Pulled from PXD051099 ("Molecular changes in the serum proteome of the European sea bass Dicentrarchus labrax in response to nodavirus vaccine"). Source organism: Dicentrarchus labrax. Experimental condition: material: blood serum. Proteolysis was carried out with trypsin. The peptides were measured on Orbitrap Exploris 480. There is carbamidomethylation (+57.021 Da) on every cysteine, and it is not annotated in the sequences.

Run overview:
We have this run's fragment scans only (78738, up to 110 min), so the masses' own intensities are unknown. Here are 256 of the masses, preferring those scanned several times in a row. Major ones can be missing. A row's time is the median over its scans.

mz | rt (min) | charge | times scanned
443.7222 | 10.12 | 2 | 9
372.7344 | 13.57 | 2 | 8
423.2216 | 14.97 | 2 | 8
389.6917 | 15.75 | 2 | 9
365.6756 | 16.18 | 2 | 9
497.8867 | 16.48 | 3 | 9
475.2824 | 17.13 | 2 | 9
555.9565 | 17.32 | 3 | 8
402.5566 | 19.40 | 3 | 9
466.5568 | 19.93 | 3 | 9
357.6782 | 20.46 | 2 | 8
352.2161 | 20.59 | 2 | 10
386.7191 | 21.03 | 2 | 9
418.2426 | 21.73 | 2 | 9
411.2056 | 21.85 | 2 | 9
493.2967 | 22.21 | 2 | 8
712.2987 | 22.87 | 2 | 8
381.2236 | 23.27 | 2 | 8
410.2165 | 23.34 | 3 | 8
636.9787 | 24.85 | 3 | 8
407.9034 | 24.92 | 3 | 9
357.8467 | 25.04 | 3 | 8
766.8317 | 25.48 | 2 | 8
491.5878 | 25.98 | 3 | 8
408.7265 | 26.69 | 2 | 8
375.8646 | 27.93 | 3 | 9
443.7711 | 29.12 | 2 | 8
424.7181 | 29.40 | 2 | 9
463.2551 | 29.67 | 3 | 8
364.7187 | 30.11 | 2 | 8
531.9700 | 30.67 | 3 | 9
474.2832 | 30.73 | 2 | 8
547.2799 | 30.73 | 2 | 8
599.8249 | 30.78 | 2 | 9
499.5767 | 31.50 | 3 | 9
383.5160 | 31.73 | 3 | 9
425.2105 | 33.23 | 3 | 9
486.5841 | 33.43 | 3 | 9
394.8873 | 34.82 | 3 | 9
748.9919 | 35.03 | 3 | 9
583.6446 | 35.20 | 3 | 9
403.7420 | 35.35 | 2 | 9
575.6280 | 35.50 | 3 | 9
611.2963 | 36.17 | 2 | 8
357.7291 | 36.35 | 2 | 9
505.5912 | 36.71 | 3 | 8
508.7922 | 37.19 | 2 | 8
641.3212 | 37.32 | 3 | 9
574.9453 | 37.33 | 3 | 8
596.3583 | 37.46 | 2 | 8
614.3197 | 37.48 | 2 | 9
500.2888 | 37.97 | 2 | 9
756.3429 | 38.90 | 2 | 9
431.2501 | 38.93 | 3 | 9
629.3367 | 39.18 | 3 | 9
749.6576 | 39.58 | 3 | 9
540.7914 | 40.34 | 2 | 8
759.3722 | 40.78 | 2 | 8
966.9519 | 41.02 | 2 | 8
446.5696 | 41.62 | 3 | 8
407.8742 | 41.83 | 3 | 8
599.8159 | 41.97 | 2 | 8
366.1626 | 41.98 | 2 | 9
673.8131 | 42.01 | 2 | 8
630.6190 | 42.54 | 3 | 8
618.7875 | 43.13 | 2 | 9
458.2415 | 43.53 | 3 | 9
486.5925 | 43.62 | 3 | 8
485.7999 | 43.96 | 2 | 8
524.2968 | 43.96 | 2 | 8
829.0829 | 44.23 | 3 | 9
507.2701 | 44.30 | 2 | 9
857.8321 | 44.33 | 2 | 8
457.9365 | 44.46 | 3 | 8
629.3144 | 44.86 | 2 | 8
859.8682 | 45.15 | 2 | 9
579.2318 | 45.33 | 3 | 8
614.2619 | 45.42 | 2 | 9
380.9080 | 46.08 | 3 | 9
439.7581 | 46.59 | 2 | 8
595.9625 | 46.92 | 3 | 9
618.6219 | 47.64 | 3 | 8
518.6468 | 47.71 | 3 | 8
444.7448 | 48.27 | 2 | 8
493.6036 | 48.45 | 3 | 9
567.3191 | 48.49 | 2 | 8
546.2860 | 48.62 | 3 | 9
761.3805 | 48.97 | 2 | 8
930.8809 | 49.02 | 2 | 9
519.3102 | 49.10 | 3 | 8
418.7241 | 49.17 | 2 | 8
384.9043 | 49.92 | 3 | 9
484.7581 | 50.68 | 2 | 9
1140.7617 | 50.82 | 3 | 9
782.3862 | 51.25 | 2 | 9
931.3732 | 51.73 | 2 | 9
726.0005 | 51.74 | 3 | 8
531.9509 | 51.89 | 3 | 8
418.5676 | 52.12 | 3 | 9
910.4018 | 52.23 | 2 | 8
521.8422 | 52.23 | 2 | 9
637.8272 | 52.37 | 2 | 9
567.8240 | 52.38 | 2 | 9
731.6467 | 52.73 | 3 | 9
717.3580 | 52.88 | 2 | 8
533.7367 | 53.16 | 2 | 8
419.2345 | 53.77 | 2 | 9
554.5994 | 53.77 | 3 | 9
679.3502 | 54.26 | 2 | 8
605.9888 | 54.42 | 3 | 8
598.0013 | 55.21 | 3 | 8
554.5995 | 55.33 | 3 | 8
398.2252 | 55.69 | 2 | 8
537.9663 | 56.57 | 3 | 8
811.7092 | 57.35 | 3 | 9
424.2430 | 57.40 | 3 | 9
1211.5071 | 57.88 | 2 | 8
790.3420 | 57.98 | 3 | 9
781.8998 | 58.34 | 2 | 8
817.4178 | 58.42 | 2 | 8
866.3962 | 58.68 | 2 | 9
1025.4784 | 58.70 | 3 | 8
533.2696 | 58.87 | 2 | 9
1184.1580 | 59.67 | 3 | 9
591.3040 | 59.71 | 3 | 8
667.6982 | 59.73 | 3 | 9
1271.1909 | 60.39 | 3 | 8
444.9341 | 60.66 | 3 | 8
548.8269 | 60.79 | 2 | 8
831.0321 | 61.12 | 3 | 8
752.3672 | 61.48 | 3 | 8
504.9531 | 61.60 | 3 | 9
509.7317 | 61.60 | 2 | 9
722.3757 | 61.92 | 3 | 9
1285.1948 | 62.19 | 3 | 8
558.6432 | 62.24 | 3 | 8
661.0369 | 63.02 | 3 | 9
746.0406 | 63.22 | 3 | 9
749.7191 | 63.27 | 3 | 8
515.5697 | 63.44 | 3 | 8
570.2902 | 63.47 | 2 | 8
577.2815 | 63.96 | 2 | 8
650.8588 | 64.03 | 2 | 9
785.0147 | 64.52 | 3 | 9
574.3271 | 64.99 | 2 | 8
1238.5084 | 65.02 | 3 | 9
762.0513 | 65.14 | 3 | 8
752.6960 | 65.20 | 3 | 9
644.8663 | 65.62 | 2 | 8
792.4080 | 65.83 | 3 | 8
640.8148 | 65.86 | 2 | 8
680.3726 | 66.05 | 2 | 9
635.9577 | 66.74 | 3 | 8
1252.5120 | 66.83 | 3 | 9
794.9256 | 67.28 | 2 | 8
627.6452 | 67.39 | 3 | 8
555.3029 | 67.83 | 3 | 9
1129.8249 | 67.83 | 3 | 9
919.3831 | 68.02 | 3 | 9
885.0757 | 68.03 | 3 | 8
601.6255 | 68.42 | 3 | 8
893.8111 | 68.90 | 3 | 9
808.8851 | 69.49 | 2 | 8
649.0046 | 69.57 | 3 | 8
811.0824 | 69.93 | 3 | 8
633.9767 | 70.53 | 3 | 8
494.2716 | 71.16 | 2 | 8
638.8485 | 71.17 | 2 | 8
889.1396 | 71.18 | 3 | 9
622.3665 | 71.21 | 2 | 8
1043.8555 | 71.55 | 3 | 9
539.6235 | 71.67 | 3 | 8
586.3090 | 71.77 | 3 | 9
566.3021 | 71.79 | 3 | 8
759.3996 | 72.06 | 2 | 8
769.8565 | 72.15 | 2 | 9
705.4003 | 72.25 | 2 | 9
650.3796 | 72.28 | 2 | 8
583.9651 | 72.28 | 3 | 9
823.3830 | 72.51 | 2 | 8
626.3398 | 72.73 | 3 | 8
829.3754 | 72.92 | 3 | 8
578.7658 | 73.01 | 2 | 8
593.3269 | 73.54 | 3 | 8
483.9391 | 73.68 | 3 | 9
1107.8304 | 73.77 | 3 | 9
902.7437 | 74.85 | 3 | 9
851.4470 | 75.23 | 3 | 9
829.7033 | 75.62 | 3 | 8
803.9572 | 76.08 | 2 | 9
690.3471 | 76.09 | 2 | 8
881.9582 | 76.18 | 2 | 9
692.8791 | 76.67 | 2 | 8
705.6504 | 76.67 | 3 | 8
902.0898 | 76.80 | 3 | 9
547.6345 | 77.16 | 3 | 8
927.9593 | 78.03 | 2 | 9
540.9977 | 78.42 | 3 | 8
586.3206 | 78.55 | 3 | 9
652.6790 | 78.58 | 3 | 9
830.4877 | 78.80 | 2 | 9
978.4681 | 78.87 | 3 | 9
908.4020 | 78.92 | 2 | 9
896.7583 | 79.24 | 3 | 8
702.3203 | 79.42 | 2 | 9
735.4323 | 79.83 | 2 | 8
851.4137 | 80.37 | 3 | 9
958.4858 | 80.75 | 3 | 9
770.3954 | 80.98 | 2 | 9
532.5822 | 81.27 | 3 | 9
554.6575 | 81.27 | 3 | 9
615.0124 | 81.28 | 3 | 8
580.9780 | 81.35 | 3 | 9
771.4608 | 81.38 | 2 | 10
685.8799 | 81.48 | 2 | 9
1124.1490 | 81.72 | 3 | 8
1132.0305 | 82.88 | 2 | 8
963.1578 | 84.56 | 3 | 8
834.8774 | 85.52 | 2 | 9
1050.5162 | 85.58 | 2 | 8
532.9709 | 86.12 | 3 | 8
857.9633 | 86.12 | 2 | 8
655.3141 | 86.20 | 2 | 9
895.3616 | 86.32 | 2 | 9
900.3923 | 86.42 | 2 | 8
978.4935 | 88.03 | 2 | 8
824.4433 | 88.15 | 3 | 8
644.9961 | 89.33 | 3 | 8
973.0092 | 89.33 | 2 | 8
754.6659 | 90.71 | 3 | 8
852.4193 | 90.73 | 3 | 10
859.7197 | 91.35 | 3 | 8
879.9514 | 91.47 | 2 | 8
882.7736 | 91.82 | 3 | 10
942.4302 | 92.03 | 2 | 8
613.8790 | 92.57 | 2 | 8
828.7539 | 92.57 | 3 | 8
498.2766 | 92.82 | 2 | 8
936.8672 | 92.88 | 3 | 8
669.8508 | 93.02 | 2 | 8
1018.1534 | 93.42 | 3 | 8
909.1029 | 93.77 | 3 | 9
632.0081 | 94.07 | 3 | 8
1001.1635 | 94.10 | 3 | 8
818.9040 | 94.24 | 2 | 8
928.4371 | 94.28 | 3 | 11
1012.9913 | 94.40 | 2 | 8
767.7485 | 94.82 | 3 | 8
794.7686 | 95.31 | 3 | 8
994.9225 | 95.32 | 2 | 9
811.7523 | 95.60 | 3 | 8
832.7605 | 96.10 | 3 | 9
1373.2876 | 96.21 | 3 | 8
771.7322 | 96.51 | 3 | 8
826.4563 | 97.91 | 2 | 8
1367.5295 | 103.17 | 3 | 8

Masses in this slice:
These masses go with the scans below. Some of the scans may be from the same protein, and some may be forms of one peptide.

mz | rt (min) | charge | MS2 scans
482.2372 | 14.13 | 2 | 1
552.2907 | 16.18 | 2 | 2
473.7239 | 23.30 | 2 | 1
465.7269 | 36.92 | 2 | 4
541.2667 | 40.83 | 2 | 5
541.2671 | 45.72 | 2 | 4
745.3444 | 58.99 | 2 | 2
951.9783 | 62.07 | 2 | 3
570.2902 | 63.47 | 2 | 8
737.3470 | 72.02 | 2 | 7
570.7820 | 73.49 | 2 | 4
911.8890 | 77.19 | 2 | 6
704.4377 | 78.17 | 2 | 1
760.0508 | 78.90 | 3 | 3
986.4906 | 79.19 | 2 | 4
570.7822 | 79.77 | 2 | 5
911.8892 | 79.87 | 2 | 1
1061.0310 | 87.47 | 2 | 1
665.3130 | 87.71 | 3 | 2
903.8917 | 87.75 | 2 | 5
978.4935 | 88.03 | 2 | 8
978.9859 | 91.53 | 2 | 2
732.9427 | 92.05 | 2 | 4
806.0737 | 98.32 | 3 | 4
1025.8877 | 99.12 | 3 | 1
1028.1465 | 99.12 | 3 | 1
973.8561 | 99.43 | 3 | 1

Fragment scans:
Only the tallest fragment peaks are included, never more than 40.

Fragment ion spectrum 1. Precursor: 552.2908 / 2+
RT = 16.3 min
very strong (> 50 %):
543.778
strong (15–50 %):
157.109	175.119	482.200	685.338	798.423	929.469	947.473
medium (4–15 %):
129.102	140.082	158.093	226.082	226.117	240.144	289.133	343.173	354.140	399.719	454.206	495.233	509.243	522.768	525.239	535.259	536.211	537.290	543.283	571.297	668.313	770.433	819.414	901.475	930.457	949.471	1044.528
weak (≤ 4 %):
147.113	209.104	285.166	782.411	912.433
Matched peaks:
157.109 y1-H2O
158.093 y1-NH3
175.119 y1
285.166 b2
289.133 y2-NH3
343.173 b6++
399.719 b7++
543.283 precursor-H2O++
543.778 precursor-NH3++
571.297 b5
668.313 b6-NH3
685.338 b6
798.423 b7
819.414 y7
912.433 b8-NH3
929.469 b8
947.473 y8
Match: RQASQNLMR
Confidence: 0.99
From: Vitellogenin domain-containing protein (apobb.1, A0A8C4GX89)

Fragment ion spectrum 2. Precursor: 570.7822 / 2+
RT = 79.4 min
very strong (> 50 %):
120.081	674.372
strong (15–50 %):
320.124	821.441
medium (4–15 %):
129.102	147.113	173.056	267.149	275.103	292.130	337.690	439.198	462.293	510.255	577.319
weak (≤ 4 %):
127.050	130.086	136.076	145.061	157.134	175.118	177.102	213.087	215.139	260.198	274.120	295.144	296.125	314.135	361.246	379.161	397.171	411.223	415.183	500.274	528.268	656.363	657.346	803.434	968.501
Matched peaks:
120.081 F immonium
129.102 y1-H2O
130.086 y1-NH3
145.061 a2
147.113 y1
173.056 b2
213.087 int PD
215.139 int TL
260.198 y2
267.149 int FF-CO
292.130 a3
295.144 int FF
296.125 int PDT-H2O
314.135 int PDT
320.124 b3
337.690 y6++
361.246 y3
411.223 y7++
415.183 int PDTT
462.293 y4
528.268 int PDTTL
577.319 y5
656.363 y6-H2O
657.346 y6-NH3
674.372 y6
803.434 y7-H2O
821.441 y7
968.501 y8
Match: N[Deamidated]GFFPDTTLK
Confidence: 0.98
From: Vitellogenin domain-containing protein (apobb.1, A0A8C4GX89)

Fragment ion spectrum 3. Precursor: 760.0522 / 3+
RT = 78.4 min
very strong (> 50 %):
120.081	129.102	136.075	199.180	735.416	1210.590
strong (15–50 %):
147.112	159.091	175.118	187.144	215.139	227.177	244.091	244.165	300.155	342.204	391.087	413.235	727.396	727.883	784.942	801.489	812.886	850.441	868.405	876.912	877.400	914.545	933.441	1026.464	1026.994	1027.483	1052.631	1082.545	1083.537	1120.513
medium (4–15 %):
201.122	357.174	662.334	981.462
Matched peaks:
120.081 F immonium
175.118 y1
199.180 a2
227.177 b2
300.155 int LDA
342.204 b3
413.235 b4
662.334 y12++
735.416 y6
812.886 y15++
850.441 y7
868.405 y16-NH3++
876.912 y16++
933.441 y17++
1082.545 y9
1210.590 y11
Match: ILDALQGN[Deamidated]EIGATMDPTKFSR
Confidence: 0.90
From: Vitellogenin domain-containing protein (apobb.1, A0A8C4GX89)

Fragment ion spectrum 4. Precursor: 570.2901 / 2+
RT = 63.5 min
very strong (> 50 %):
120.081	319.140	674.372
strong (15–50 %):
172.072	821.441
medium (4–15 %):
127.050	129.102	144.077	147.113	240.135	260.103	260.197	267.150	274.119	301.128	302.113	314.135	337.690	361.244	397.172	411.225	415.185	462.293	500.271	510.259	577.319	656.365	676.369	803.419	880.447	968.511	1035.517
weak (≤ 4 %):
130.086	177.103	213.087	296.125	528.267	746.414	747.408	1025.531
Compared with scan 2, the neutral mass is about 0.98 Da lighter. Recurring here: that scan's y3, y4, y5, y6, y6++, y7, y7++ and y8. Moved by the same mass: scan 2's b2 to 172.072, b3 to 319.140.
Matched peaks:
120.081 F immonium
129.102 y1-H2O
130.086 y1-NH3
144.077 a2
147.113 y1
172.072 b2
213.087 int PD
260.197 y2
296.125 int PDT-H2O
301.128 b3-H2O
302.113 b3-NH3
314.135 int PDT
319.140 b3
337.690 y6++
361.244 y3
411.225 y7++
415.185 int PDTT
462.293 y4
528.267 int PDTTL
577.319 y5
656.365 y6-H2O
674.372 y6
821.441 y7
968.511 y8
1025.531 y9
Match: NGFFPDTTLK
Confidence: 0.99
From: Vitellogenin domain-containing protein (apobb.1, A0A8C4GX89)

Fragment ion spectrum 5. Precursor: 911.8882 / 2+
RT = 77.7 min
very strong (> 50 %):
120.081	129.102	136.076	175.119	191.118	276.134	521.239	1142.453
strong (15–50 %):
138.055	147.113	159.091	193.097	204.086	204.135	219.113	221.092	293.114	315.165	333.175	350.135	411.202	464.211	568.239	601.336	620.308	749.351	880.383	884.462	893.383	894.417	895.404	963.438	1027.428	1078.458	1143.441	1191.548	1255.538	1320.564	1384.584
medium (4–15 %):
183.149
Matched peaks:
120.081 F immonium
129.102 y1-H2O
136.076 Y immonium
147.113 y1
191.118 a2
193.097 int GY-CO
204.135 y2
219.113 b2
221.092 int GY
276.134 b3
293.114 int YE
315.165 y3-H2O
333.175 y3
350.135 int GYE
464.211 y4
521.239 y5
568.239 b5
620.308 y6
749.351 y7
880.383 y8
1027.428 y9
1078.458 y10-CH4SO
1142.453 y10
1255.538 y11
1384.584 y12
Match: AFGYEIDM[Oxidation]MEVGMEGK
Confidence: 0.90
Competing matches: AFGYEIDMM[Oxidation]EVGMEGK (prob. 0.10)
From: Vitellogenin domain-containing protein (apobb.1, A0A8C4GX89)

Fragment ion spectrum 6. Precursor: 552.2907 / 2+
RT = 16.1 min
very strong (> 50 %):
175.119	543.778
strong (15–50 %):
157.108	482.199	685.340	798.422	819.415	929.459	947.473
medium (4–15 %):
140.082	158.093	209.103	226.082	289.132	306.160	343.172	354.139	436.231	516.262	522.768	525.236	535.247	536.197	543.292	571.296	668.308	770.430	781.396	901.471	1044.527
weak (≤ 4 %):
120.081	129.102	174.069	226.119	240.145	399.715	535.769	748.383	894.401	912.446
The same precursor as scan 1 and at about the same time. Shared peaks include that scan's b6, b6++, b7, b7++, b8, y1, y7 and y8.
Matched peaks:
157.108 y1-H2O
158.093 y1-NH3
175.119 y1
289.132 y2-NH3
306.160 y2
343.172 b6++
399.715 b7++
516.262 y4-NH3
543.292 precursor-H2O++
543.778 precursor-NH3++
571.296 b5
668.308 b6-NH3
685.340 b6
748.383 y6
770.430 a7
781.396 b7-NH3
798.422 b7
819.415 y7
901.471 a8
912.446 b8-NH3
929.459 b8
947.473 y8
Match: RQASQNLMR
Confidence: 0.99
From: Vitellogenin domain-containing protein (apobb.1, A0A8C4GX89)

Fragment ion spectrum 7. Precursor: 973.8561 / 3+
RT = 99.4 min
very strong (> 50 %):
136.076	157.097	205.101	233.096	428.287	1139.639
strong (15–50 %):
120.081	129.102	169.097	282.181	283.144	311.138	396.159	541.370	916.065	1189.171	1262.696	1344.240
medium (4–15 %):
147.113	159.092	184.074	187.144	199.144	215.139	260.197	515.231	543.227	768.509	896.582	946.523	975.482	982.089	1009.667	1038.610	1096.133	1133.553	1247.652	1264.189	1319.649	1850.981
Matched peaks:
120.081 F immonium
129.102 y1-H2O
136.076 Y immonium
147.113 y1
169.097 int PA
205.101 a2
233.096 b2
260.197 y2
282.181 int LPA
283.144 int YF-CO
311.138 int YF
396.159 b3
428.287 y4
515.231 a4
541.370 y5
543.227 b4
768.509 y7
916.065 y16++
1038.610 y18++
1096.133 y19++
1133.553 b19++
1139.639 y20++
1189.171 y21++
1262.696 y22++
1344.240 y23++
Match: TMYFVSDNMPLRVNEILQNILPALK
Confidence: 0.99
From: Vitellogenin domain-containing protein (apobb.1, A0A8C4GX89)

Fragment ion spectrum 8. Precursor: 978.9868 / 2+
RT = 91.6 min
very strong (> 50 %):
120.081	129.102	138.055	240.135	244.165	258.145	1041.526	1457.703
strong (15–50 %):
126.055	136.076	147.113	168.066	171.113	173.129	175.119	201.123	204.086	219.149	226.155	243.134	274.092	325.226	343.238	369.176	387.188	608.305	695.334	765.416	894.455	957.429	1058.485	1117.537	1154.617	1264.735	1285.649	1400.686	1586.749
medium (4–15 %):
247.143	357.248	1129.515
Matched peaks:
120.081 F immonium
129.102 y1-H2O
136.076 Y immonium
147.113 y1
171.113 b2
173.129 int SL-CO
201.123 int SL
226.155 y2-H2O
240.135 b3-H2O
243.134 int LE
244.165 y2
258.145 b3
357.248 y3
387.188 int GSLE
765.416 y7
894.455 y8
1041.526 y9
1154.617 y10
1285.649 y11
1400.686 y12
1457.703 y13
1586.749 y14
Match: IGSLEGN[Deamidated]MIFEGTSYLPK
Confidence: 0.99
From: Vitellogenin domain-containing protein (apobb.1, A0A8C4GX89)

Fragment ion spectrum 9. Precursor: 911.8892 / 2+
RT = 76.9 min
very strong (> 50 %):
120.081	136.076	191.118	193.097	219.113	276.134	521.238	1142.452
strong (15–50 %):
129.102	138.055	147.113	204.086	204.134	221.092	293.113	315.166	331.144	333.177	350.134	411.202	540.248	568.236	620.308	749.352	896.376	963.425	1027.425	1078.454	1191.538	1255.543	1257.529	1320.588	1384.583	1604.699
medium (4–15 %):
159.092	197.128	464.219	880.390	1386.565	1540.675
Same precursor as scan 5. Shared peaks include that scan's y5, y6, y7, y8, y9, y10, y11 and y12.
Matched peaks:
120.081 F immonium
129.102 y1-H2O
136.076 Y immonium
147.113 y1
191.118 a2
193.097 int GY-CO
204.134 y2
219.113 b2
221.092 int GY
276.134 b3
293.113 int YE
315.166 y3-H2O
333.177 y3
350.134 int GYE
464.219 y4
521.238 y5
540.248 a5
568.236 b5
620.308 y6
749.352 y7
880.390 y8
963.425 y9-CH4SO
1027.425 y9
1078.454 y10-CH4SO
1142.452 y10
1191.538 y11-CH4SO
1255.543 y11
1320.588 y12-CH4SO
1384.583 y12
1540.675 y14-CH4SO
Match: AFGYEIDM[Oxidation]MEVGMEGK
Confidence: 0.80
Competing matches: AFGYEIDMM[Oxidation]EVGMEGK (prob. 0.15)
From: Vitellogenin domain-containing protein (apobb.1, A0A8C4GX89)

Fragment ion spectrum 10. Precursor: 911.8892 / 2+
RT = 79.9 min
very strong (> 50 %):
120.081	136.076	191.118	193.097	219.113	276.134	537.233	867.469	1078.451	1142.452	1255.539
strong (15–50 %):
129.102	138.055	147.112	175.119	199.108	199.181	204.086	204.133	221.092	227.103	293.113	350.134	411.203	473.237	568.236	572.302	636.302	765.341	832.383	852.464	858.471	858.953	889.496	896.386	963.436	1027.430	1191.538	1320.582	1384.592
The same precursor as scan 5, but 2 min later. A modification may sit on another residue here, which would move the fragments between the two sites. The peaks in common include scan 5's b3, b5, y1, y2, y9, y10, y11 and y12.
Matched peaks:
120.081 F immonium
129.102 y1-H2O
136.076 Y immonium
147.112 y1
191.118 a2
193.097 int GY-CO
204.133 y2
219.113 b2
221.092 int GY
276.134 b3
293.113 int YE
350.134 int GYE
473.237 y5-CH4SO
537.233 y5
568.236 b5
572.302 y6-CH4SO
636.302 y6
765.341 y7
832.383 y8-CH4SO
896.386 y8
1027.430 y9
1078.451 y10-CH4SO
1142.452 y10
1191.538 y11-CH4SO
1255.539 y11
1320.582 y12-CH4SO
1384.592 y12
Match: AFGYEIDMMEVGM[Oxidation]EGK
Confidence: 0.99
From: Vitellogenin domain-containing protein (apobb.1, A0A8C4GX89)

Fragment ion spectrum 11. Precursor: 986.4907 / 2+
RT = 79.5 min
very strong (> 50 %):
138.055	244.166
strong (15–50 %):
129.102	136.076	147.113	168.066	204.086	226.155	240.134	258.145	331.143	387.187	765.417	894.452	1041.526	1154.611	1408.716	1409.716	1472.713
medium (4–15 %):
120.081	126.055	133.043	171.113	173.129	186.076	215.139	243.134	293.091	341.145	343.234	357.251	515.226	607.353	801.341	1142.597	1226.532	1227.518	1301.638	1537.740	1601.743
Compared with scan 8, this peptide measures about 15.01 Da heavier. Recurring here: that scan's b3, y1, y2, y3, y7, y8, y9 and y10. Shifted by that mass: scan 8's y13 to 1472.713, y14 to 1601.743.
Matched peaks:
120.081 F immonium
129.102 y1-H2O
136.076 Y immonium
147.113 y1
171.113 b2
215.139 int LE-CO
226.155 y2-H2O
240.134 b3-H2O
243.134 int LE
244.166 y2
258.145 b3
357.251 y3
387.187 int GSLE
607.353 y5
765.417 y7
801.341 b8-NH3
894.452 y8
1041.526 y9
1154.611 y10
1301.638 y11
1408.716 y13-CH4SO
1409.716 y13-CH4SO isotope
1472.713 y13
1601.743 y14
Match: IGSLEGNM[Oxidation]IFEGTSYLPK
Confidence: 0.99
From: Vitellogenin domain-containing protein (apobb.1, A0A8C4GX89)

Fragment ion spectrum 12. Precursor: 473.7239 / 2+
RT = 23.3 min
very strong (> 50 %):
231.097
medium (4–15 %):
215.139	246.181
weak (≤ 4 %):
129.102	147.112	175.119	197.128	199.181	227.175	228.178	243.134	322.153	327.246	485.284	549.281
Matched peaks:
175.119 y1
322.153 y2
485.284 y4-CH4SO
549.281 y4
Match: [Gln->pyro-Glu]-QASQNLM[Oxidation]R
Confidence: 0.90
From: Vitellogenin domain-containing protein (apobb.1, A0A8C4GX89)

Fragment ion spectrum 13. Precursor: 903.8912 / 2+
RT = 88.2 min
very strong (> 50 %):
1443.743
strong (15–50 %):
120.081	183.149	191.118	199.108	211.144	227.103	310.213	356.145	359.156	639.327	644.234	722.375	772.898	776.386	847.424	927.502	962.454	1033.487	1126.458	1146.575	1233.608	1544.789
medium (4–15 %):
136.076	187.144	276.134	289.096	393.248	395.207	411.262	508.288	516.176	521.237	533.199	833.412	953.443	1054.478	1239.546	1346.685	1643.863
Against scan 5, the neutral mass is about 15.99 Da lighter. The peaks in common include that scan's b3 and y5. Shifted by that mass: that scan's y10 to 1126.458, y11 to 1239.546.
Matched peaks:
120.081 F immonium
136.076 Y immonium
191.118 a2
276.134 b3
521.237 y5
1126.458 y10
1239.546 y11
Match: AFGYEIDMMEVGMEGK
Confidence: 0.90
From: Vitellogenin domain-containing protein (apobb.1, A0A8C4GX89)

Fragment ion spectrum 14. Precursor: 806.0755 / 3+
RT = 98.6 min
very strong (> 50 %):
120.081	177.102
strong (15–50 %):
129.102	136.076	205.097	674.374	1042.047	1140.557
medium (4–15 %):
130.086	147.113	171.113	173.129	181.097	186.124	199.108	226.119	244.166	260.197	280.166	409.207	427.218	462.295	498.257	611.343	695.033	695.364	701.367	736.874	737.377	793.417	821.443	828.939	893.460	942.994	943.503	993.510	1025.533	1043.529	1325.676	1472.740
Compared with scan 2, the neutral mass is about 1275.65 Da heavier. Recurring here: that scan's y1, y2, y4, y6 and y7.
Matched peaks:
120.081 F immonium
129.102 y1-H2O
130.086 y1-NH3
147.113 y1
171.113 int PT-CO
177.102 a2
181.097 int PT-H2O
186.124 int GK
199.108 int PT
205.097 b2
260.197 y2
427.218 int EPTV
462.295 y4
498.257 int PTVEA
611.343 int PTVEAL
674.374 y6
695.033 y19+++
695.364 y19+++ isotope
736.874 y13++
737.377 y13++ isotope
793.417 y14++
821.443 y7
828.939 y15++
893.460 y16++
942.994 y17++
943.503 y17++ isotope
993.510 y18++
1025.533 y9
1042.047 y19++
1140.557 y10
1325.676 y12
1472.740 y13
Match: GFEPTVEALFGKN[Deamidated]GFFPDTTLK
Confidence: 0.99
From: Vitellogenin domain-containing protein (apobb.1, A0A8C4GX89)

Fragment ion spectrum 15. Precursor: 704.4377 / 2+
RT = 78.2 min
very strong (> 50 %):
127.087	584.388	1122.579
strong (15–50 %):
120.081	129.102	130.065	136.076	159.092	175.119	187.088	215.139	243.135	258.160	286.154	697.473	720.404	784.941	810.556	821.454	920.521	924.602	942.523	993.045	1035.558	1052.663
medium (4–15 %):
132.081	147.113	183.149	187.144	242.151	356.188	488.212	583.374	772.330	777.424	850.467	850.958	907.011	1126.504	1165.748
Matched peaks:
175.119 y1
215.139 a2
243.135 b2
583.374 y10++
584.388 y5
697.473 y6
810.556 y7
924.602 y8
1052.663 y9
1165.748 y10
Match: EILQNILPALKR
Confidence: 0.99
From: Vitellogenin domain-containing protein (apobb.1, A0A8C4GX89)

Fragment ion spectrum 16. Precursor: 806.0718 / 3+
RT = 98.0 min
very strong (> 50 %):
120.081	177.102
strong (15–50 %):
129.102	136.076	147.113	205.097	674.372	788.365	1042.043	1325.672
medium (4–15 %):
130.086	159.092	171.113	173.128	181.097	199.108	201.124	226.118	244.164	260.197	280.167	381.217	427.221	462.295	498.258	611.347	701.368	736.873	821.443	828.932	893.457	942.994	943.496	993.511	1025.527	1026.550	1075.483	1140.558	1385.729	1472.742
The same precursor as scan 14. The peaks in common include scan 14's y12, y13, y13++, y15++, y16++, y17++, y18++ and y19++.
Matched peaks:
120.081 F immonium
129.102 y1-H2O
130.086 y1-NH3
147.113 y1
171.113 int PT-CO
173.128 int TV-CO
177.102 a2
181.097 int PT-H2O
199.108 int PT
201.124 int TV
205.097 b2
260.197 y2
427.221 int EPTV
462.295 y4
498.258 int PTVEA
674.372 y6
736.873 y13++
821.443 y7
828.932 y15++
893.457 y16++
942.994 y17++
943.496 y17++ isotope
993.511 y18++
1025.527 y9
1042.043 y19++
1140.558 y10
1325.672 y12
1472.742 y13
Match: GFEPTVEALFGKN[Deamidated]GFFPDTTLK
Confidence: 0.99
From: Vitellogenin domain-containing protein (apobb.1, A0A8C4GX89)

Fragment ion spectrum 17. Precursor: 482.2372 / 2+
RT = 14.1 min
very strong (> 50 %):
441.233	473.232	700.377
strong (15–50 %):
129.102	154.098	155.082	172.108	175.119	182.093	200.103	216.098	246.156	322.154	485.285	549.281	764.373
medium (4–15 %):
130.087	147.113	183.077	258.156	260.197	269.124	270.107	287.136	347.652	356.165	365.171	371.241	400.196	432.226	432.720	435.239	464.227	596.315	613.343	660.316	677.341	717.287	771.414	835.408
Compared with scan 12, the neutral mass is about 17.03 Da heavier. The peaks in common include that scan's y1, y2 and y4.
Matched peaks:
172.108 a2
175.119 y1
182.093 b2-H2O
183.077 b2-NH3
200.103 b2
216.098 int SQ
258.156 y2-CH4SO
269.124 b3-H2O
270.107 b3-NH3
287.136 b3
322.154 y2
371.241 y3-CH4SO
435.239 y3
473.232 precursor-H2O++
485.285 y4-CH4SO
549.281 y4
613.343 y5-CH4SO
660.316 y5-NH3
677.341 y5
700.377 y6-CH4SO
764.373 y6
771.414 y7-CH4SO
835.408 y7
Match: QASQNLM[Oxidation]R
Confidence: 0.99
From: Vitellogenin domain-containing protein (apobb.1, A0A8C4GX89)

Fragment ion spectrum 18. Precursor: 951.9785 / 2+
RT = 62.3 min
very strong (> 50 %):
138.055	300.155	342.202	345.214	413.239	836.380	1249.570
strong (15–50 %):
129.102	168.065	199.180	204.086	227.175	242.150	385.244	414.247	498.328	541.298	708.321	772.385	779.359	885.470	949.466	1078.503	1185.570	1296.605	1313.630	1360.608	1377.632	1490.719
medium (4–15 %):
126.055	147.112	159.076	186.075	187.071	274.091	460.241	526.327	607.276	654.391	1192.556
Compared with scan 3, the neutral mass is about 375.19 Da lighter. Recurring here: scan 3's b2, b3 and b4.
Matched peaks:
129.102 y1-H2O
147.112 y1
159.076 int DA-CO
187.071 int DA
199.180 a2
227.175 b2
242.150 int LQ
300.155 int LDA
342.202 b3
345.214 y3
385.244 a4
413.239 b4
460.241 y4
498.328 a5
526.327 b5
607.276 y5
654.391 b6
708.321 y6
772.385 y15-H2O++
779.359 y7
836.380 y8
885.470 y9-CH4SO
949.466 y9
1078.503 y10
1185.570 y12-CH4SO
1192.556 y11
1249.570 y12
1313.630 y13-CH4SO
1360.608 y13-NH3
1377.632 y13
1490.719 y14
Match: ILDALQGNEIGATM[Oxidation]DPTK
Confidence: 0.99
From: Vitellogenin domain-containing protein (apobb.1, A0A8C4GX89)

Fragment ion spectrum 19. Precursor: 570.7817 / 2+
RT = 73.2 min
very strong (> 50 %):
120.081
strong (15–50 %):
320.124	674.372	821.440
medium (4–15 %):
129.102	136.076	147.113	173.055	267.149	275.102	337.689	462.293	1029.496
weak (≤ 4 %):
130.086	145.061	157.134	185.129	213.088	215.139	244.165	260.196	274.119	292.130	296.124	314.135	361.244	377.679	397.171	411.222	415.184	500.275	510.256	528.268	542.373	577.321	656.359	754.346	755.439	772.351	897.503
Same precursor as scan 2, but 6 min earlier. Recurring here: that scan's y2, y3, y4, y5, y6, y6++, y7 and y7++.
Matched peaks:
120.081 F immonium
129.102 y1-H2O
130.086 y1-NH3
145.061 a2
147.113 y1
173.055 b2
213.088 int PD
215.139 int TL
260.196 y2
292.130 a3
296.124 int PDT-H2O
314.135 int PDT
320.124 b3
337.689 y6++
361.244 y3
411.222 y7++
415.184 int PDTT
462.293 y4
528.268 int PDTTL
577.321 y5
656.359 y6-H2O
674.372 y6
821.440 y7
Match: N[Deamidated]GFFPDTTLK
Confidence: 0.98
From: Vitellogenin domain-containing protein (apobb.1, A0A8C4GX89)

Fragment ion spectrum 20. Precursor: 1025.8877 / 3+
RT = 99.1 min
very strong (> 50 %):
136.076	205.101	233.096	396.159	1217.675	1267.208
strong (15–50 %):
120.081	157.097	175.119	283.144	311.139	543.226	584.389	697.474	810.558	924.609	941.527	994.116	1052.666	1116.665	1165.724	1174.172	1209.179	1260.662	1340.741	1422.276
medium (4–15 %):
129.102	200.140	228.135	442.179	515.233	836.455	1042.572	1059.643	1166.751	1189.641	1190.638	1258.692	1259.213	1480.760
Against scan 7, this peptide measures about 156.09 Da heavier. Recurring here: that scan's b2, b3 and b4. Shifted by that mass, divided by the ion's charge: scan 7's y4 to 584.389 (y5 here), y5 to 697.474 (y6 here), y7 to 924.609 (y8 here), y16++ to 994.116 (y17++ here), y18++ to 1116.665 (y19++ here).
Matched peaks:
120.081 F immonium
136.076 Y immonium
175.119 y1
200.140 y3-NH3++
205.101 a2
228.135 int NI
233.096 b2
396.159 b3
515.233 a4
543.226 b4
584.389 y5
697.474 y6
810.558 y7
924.609 y8
994.116 y17++
1052.666 y9
1059.643 y18++
1116.665 y19++
1165.724 y10
1174.172 y20++
1209.179 y21-NH3++
1217.675 y21++
1258.692 y22-NH3++
1267.208 y22++
1340.741 y23++
1422.276 y24++
Match: TMYFVSDNMPLRVNEILQNILPALKR
Confidence: 0.99
From: Vitellogenin domain-containing protein (apobb.1, A0A8C4GX89)
Probable second peptide in the scan: FYMEGYAFTPGNLLNWK (2+, m/z 1025.99): b2 311.139, b3 442.179, y8 941.527, y9 1042.572, y10 1189.641, y13 1480.760

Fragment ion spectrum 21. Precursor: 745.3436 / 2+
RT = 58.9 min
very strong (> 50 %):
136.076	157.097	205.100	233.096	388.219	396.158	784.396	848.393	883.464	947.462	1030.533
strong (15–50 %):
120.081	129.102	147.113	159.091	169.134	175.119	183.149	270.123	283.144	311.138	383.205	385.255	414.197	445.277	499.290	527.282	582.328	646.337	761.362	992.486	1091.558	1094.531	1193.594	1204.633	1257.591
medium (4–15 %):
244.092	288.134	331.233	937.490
Relative to scan 20, this peptide measures about 1585.97 Da lighter. Shared peaks include scan 20's b2, b3 and y1.
Matched peaks:
120.081 F immonium
136.076 Y immonium
175.119 y1
205.100 a2
233.096 b2
283.144 int YF-CO
311.138 int YF
385.255 y3
396.158 b3
646.337 y5
761.362 y6
784.396 y7-CH4SO
848.393 y7
883.464 y8-CH4SO
947.462 y8
1030.533 y9-CH4SO
1094.531 y9
1193.594 y10-CH4SO
1257.591 y10
Match: TMYFVSDNM[Oxidation]PLR
Confidence: 0.99
From: Vitellogenin domain-containing protein (apobb.1, A0A8C4GX89)

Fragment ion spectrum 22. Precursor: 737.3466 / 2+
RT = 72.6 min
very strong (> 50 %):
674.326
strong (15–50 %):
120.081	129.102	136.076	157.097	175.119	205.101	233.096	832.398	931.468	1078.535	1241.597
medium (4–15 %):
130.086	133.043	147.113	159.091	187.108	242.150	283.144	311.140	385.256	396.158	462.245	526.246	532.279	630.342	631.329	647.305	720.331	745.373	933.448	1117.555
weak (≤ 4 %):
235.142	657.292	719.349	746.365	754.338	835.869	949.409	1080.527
Compared with scan 21, this peptide measures about 15.99 Da lighter. The peaks in common include that scan's b2, b3, y1 and y3. Shifted by that mass: that scan's y5 to 630.342, y6 to 745.373, y7 to 832.398, y8 to 931.468, y9 to 1078.535.
Matched peaks:
120.081 F immonium
136.076 Y immonium
175.119 y1
187.108 int VS
205.101 a2
233.096 b2
283.144 int YF-CO
311.140 int YF
385.256 y3
396.158 b3
630.342 y5
745.373 y6
832.398 y7
931.468 y8
1078.535 y9
1241.597 y10
Match: TMYFVSDNMPLR
Confidence: 0.99
From: Vitellogenin domain-containing protein (apobb.1, A0A8C4GX89)

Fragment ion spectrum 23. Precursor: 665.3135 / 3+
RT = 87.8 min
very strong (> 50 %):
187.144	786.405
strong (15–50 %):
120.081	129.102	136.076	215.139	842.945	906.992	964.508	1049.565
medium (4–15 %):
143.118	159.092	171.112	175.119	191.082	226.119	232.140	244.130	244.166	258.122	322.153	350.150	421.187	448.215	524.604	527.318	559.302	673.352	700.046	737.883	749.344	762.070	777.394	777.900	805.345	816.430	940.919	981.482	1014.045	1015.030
Matched peaks: nothing assigned
Match: unassigned

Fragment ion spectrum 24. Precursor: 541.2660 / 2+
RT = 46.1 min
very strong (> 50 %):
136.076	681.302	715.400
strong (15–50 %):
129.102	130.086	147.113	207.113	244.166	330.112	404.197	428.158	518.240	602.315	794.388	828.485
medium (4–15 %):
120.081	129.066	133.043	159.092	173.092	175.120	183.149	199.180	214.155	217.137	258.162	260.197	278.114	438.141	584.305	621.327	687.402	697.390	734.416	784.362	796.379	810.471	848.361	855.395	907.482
Matched peaks:
129.102 y1-H2O
130.086 y1-NH3
147.113 y1
173.092 a2
260.197 y2
330.112 b3-H2O
621.327 y5
734.416 y6
Match: EAM[Oxidation]LEMTLK
Confidence: 0.90
From: Vitellogenin domain-containing protein (apobb.1, A0A8C4GX89)
Probable second peptide in the scan: KLESGSLLIYNCPK (3+, m/z 541.29): y2 244.166, y3 404.197, y4 518.240, b6 602.315, y5 681.302, b7 715.400, y6 794.388, b8 828.485

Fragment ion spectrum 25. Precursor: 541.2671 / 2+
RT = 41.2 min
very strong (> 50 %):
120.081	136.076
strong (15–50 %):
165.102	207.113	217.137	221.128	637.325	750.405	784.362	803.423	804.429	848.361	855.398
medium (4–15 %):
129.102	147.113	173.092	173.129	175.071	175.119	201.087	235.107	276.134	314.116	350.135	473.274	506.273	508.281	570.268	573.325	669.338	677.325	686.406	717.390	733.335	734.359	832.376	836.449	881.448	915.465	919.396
Matched peaks:
129.102 y1-H2O
147.113 y1
173.092 a2
201.087 b2
314.116 b3-H2O
508.281 y4
573.325 y5-CH4SO
637.325 y5
686.406 y6-CH4SO
750.405 y6
881.448 y7
Match: EAMLEM[Oxidation]TLK
Confidence: 0.90
From: Vitellogenin domain-containing protein (apobb.1, A0A8C4GX89)
Probable second peptide in the scan: YADYTM[Oxidation]FR (2+, m/z 541.73): y1 175.119, b2 235.107, b3 350.135, y4 570.268, y5 733.335, y6 848.361, y7 919.396

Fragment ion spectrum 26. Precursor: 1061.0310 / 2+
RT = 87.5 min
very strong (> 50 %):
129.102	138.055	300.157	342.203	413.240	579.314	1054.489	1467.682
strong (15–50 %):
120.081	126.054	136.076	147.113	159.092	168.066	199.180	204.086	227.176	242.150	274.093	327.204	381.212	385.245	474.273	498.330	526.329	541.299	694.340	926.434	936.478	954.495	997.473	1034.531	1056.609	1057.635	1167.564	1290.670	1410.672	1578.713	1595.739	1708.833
Compared with scan 3, this peptide measures about 157.09 Da lighter. Shared peaks include that scan's b2, b3 and b4.
Matched peaks:
120.081 F immonium
199.180 a2
227.176 b2
242.150 int LQ
300.157 int LDA
327.204 int PTK
342.203 b3
381.212 y3
385.245 a4
413.240 b4
474.273 int PTKF
498.330 a5
526.329 b5
579.314 y5
694.340 y6
926.434 y8
936.478 b9-H2O
954.495 b9
997.473 y9
1054.489 y10
1167.564 y11
1410.672 y13
1467.682 y14
1578.713 y15-NH3
1595.739 y15
1708.833 y16
Match: ILDALQGNEIGATMDPTKFS
Confidence: 0.99
From: Vitellogenin domain-containing protein (apobb.1, A0A8C4GX89)

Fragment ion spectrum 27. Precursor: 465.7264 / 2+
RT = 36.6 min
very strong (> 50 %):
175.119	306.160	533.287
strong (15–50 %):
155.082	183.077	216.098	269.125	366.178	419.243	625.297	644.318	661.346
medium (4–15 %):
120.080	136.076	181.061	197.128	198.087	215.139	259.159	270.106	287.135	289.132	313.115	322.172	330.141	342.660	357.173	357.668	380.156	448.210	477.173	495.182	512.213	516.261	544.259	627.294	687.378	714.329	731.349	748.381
Relative to scan 12, the neutral mass is about 16.00 Da lighter. Shared peaks include that scan's y1. Moved by the same mass: scan 12's y2 to 306.160, y4 to 533.287.
Matched peaks:
155.082 a2
175.119 y1
183.077 b2
198.087 int SQ-H2O
216.098 int SQ
269.125 int ASQ-H2O
270.106 b3
287.135 int ASQ
289.132 y2-NH3
306.160 y2
330.141 int SQN
366.178 y6-NH3++
380.156 b4-H2O
419.243 y3
495.182 b5-NH3
512.213 b5
516.261 y4-NH3
533.287 y4
625.297 b6
644.318 y5-NH3
661.346 y5
731.349 y6-NH3
748.381 y6
Match: [Gln->pyro-Glu]-QASQNLMR
Confidence: 0.99
From: Vitellogenin domain-containing protein (apobb.1, A0A8C4GX89)

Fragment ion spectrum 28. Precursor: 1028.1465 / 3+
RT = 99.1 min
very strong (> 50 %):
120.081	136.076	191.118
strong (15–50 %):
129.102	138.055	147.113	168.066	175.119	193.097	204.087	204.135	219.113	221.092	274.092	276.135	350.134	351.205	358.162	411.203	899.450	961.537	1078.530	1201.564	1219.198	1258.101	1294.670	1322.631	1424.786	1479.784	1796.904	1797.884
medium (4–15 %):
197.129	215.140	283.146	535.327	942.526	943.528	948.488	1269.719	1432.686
Compared with scan 10, this peptide measures about 1259.65 Da heavier. Recurring here: that scan's b2, b3, y1 and y2. Shifted by that mass: scan 10's y5 to 1796.904 (y17 here).
Matched peaks:
120.081 F immonium
129.102 y1-H2O
136.076 Y immonium
147.113 y1
191.118 a2
193.097 int GY-CO
204.135 y2
219.113 b2
221.092 int GY
276.135 b3
350.134 int GYE
351.205 y3
358.162 int EID
535.327 y5
943.528 y9-H2O
948.488 y18++
961.537 y9
1078.530 y20++
1201.564 y22++
1258.101 y23++
1294.670 y12
1322.631 y24++
1432.686 y26++
1479.784 y14
1796.904 y17
Match: AFGYEIDMMEVGMEGKGFEPTVEALFGK
Confidence: 0.99
From: Vitellogenin domain-containing protein (apobb.1, A0A8C4GX89)

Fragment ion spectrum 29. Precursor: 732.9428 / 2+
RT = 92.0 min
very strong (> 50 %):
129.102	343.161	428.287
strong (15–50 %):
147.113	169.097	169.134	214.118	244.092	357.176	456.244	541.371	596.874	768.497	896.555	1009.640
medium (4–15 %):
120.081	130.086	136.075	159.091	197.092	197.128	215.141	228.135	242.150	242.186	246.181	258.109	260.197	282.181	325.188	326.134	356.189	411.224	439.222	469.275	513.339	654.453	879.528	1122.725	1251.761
Against scan 7, this peptide measures about 1454.68 Da lighter. Recurring here: scan 7's y1, y2, y4, y5 and y7.
Matched peaks:
129.102 y1-H2O
130.086 y1-NH3
147.113 y1
169.097 int PA
197.092 b2-NH3
214.118 b2
228.135 int NI
242.150 int LQ
242.186 y2-H2O
244.092 int NE
260.197 y2
282.181 int LPA
326.134 b3-NH3
343.161 b3
357.176 int NEI
428.287 y4
439.222 b4-NH3
456.244 b4
469.275 int ILQN
541.371 y5
654.453 y6
768.497 y7
879.528 y8-NH3
896.555 y8
1009.640 y9
1122.725 y10
1251.761 y11
Match: VNEILQNILPALK
Confidence: 0.99
From: Vitellogenin domain-containing protein (apobb.1, A0A8C4GX89)

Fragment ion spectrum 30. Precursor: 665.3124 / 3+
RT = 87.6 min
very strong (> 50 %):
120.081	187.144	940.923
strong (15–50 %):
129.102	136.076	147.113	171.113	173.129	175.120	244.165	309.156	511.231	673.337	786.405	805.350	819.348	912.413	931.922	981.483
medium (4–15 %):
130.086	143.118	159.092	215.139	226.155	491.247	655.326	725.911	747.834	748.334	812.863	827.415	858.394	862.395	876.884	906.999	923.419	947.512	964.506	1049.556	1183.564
Matched peaks:
120.081 F immonium
129.102 y1-H2O
130.086 y1-NH3
136.076 Y immonium
143.118 a2
147.113 y1
171.113 b2
226.155 y2-H2O
244.165 y2
747.834 y13++
748.334 y13++ isotope
912.413 y16++
931.922 y17-H2O++
940.923 y17++
Match: IGSLEGNMIFEGTSYLPK with a calcium ion in place of two protons (+37.947 Da); the site is not settled
Confidence: 0.40
From: Vitellogenin domain-containing protein (apobb.1, A0A8C4GX89), if the peptide is right

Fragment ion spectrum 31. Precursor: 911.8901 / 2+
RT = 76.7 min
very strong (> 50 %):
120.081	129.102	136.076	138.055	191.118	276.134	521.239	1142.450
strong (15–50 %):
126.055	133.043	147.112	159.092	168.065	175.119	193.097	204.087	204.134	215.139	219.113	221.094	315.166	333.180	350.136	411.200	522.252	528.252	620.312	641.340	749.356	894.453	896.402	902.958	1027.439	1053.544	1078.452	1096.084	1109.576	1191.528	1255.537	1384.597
Same precursor as scan 10, but 3 min earlier. A modification may sit on another residue here, which would move the fragments between the two sites. Recurring here: scan 10's b3, y1, y2, y8, y9, y10, y11 and y12.
Matched peaks:
120.081 F immonium
129.102 y1-H2O
136.076 Y immonium
147.112 y1
191.118 a2
193.097 int GY-CO
204.134 y2
219.113 b2
221.094 int GY
276.134 b3
315.166 y3-H2O
333.180 y3
350.136 int GYE
521.239 y5
620.312 y6
749.356 y7
896.402 y8
1027.439 y9
1078.452 y10-CH4SO
1142.450 y10
1255.537 y11
1384.597 y12
Match: AFGYEIDMM[Oxidation]EVGMEGK
Confidence: 0.55
Competing matches: AFGYEIDM[Oxidation]MEVGMEGK (prob. 0.45)
From: Vitellogenin domain-containing protein (apobb.1, A0A8C4GX89)

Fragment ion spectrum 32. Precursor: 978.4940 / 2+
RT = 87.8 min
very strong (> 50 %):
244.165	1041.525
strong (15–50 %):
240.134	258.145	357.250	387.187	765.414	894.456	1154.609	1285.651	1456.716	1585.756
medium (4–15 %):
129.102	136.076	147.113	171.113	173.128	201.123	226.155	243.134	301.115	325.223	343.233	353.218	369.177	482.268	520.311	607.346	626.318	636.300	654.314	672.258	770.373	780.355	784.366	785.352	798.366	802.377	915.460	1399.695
Compared with scan 8, this peptide measures about 0.99 Da lighter. Shared peaks include scan 8's y1, y2, y3, y7, y8, y9, y10 and y11. Shifted by that mass: that scan's y12 to 1399.695, y13 to 1456.716, y14 to 1585.756.
Matched peaks:
129.102 y1-H2O
136.076 Y immonium
147.113 y1
171.113 b2
173.128 int SL-CO
201.123 int SL
226.155 y2-H2O
240.134 b3-H2O
243.134 int LE
244.165 y2
258.145 b3
301.115 int EGN
353.218 b4-H2O
357.250 y3
387.187 int GSLE
520.311 y4
607.346 y5
654.314 b7-NH3
765.414 y7
784.366 b8-H2O
785.352 b8-NH3
802.377 b8
894.456 y8
915.460 b9
1041.525 y9
1154.609 y10
1285.651 y11
1399.695 y12
1456.716 y13
1585.756 y14
Match: IGSLEGNMIFEGTSYLPK
Confidence: 0.99
From: Vitellogenin domain-containing protein (apobb.1, A0A8C4GX89)

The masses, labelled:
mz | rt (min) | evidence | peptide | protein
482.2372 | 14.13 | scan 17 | QASQNLM[Oxidation]R | apobb.1
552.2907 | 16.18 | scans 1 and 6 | RQASQNLMR | apobb.1
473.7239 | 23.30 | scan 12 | [Gln->pyro-Glu]-QASQNLM[Oxidation]R | apobb.1
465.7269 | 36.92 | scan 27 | [Gln->pyro-Glu]-QASQNLMR | apobb.1
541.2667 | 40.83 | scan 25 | EAMLEM[Oxidation]TLK | apobb.1
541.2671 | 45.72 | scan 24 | EAM[Oxidation]LEMTLK | apobb.1
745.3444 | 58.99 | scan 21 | TMYFVSDNM[Oxidation]PLR | apobb.1
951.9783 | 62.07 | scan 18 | ILDALQGNEIGATM[Oxidation]DPTK | apobb.1
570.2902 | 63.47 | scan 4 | NGFFPDTTLK | apobb.1
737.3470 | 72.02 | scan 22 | TMYFVSDNMPLR | apobb.1
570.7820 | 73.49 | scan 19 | N[Deamidated]GFFPDTTLK | apobb.1
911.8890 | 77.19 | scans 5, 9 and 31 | AFGYEIDM[Oxidation]MEVGMEGK (site uncertain) | apobb.1
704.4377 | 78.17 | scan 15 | EILQNILPALKR | apobb.1
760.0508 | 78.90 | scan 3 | ILDALQGN[Deamidated]EIGATMDPTKFSR | apobb.1
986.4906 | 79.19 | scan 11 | IGSLEGNM[Oxidation]IFEGTSYLPK | apobb.1
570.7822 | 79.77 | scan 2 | N[Deamidated]GFFPDTTLK | apobb.1
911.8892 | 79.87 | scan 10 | AFGYEIDMMEVGM[Oxidation]EGK | apobb.1
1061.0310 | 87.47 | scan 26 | ILDALQGNEIGATMDPTKFS | apobb.1
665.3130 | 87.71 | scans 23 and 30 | IGSLEGNMIFEGTSYLPK with a calcium ion in place of two protons (+37.947 Da); the site is not settled (only a guess) | apobb.1, if the peptide is right
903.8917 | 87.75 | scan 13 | AFGYEIDMMEVGMEGK | apobb.1
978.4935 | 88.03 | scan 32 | IGSLEGNMIFEGTSYLPK | apobb.1
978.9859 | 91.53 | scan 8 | IGSLEGN[Deamidated]MIFEGTSYLPK | apobb.1
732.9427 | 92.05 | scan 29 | VNEILQNILPALK | apobb.1
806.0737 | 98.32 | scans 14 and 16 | GFEPTVEALFGKN[Deamidated]GFFPDTTLK | apobb.1
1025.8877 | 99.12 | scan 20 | TMYFVSDNMPLRVNEILQNILPALKR | apobb.1
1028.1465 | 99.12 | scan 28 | AFGYEIDMMEVGMEGKGFEPTVEALFGK | apobb.1
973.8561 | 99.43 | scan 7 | TMYFVSDNMPLRVNEILQNILPALK | apobb.1

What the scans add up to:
- Scans 1, 2, 3, 4, 5, 6, 7, 8, 9, 10, 11, 12, 13, 14, 15, 16, 17, 18, 19, 20, 21, 22, 24, 25, 26, 27, 28, 29, 31 and 32: 16 peptides of Vitellogenin domain-containing protein (apobb.1, A0A8C4GX89). These scans cover residues 598-618, 622-712 and 717-725 of its 3807 residues. Scan 30 may belong here too.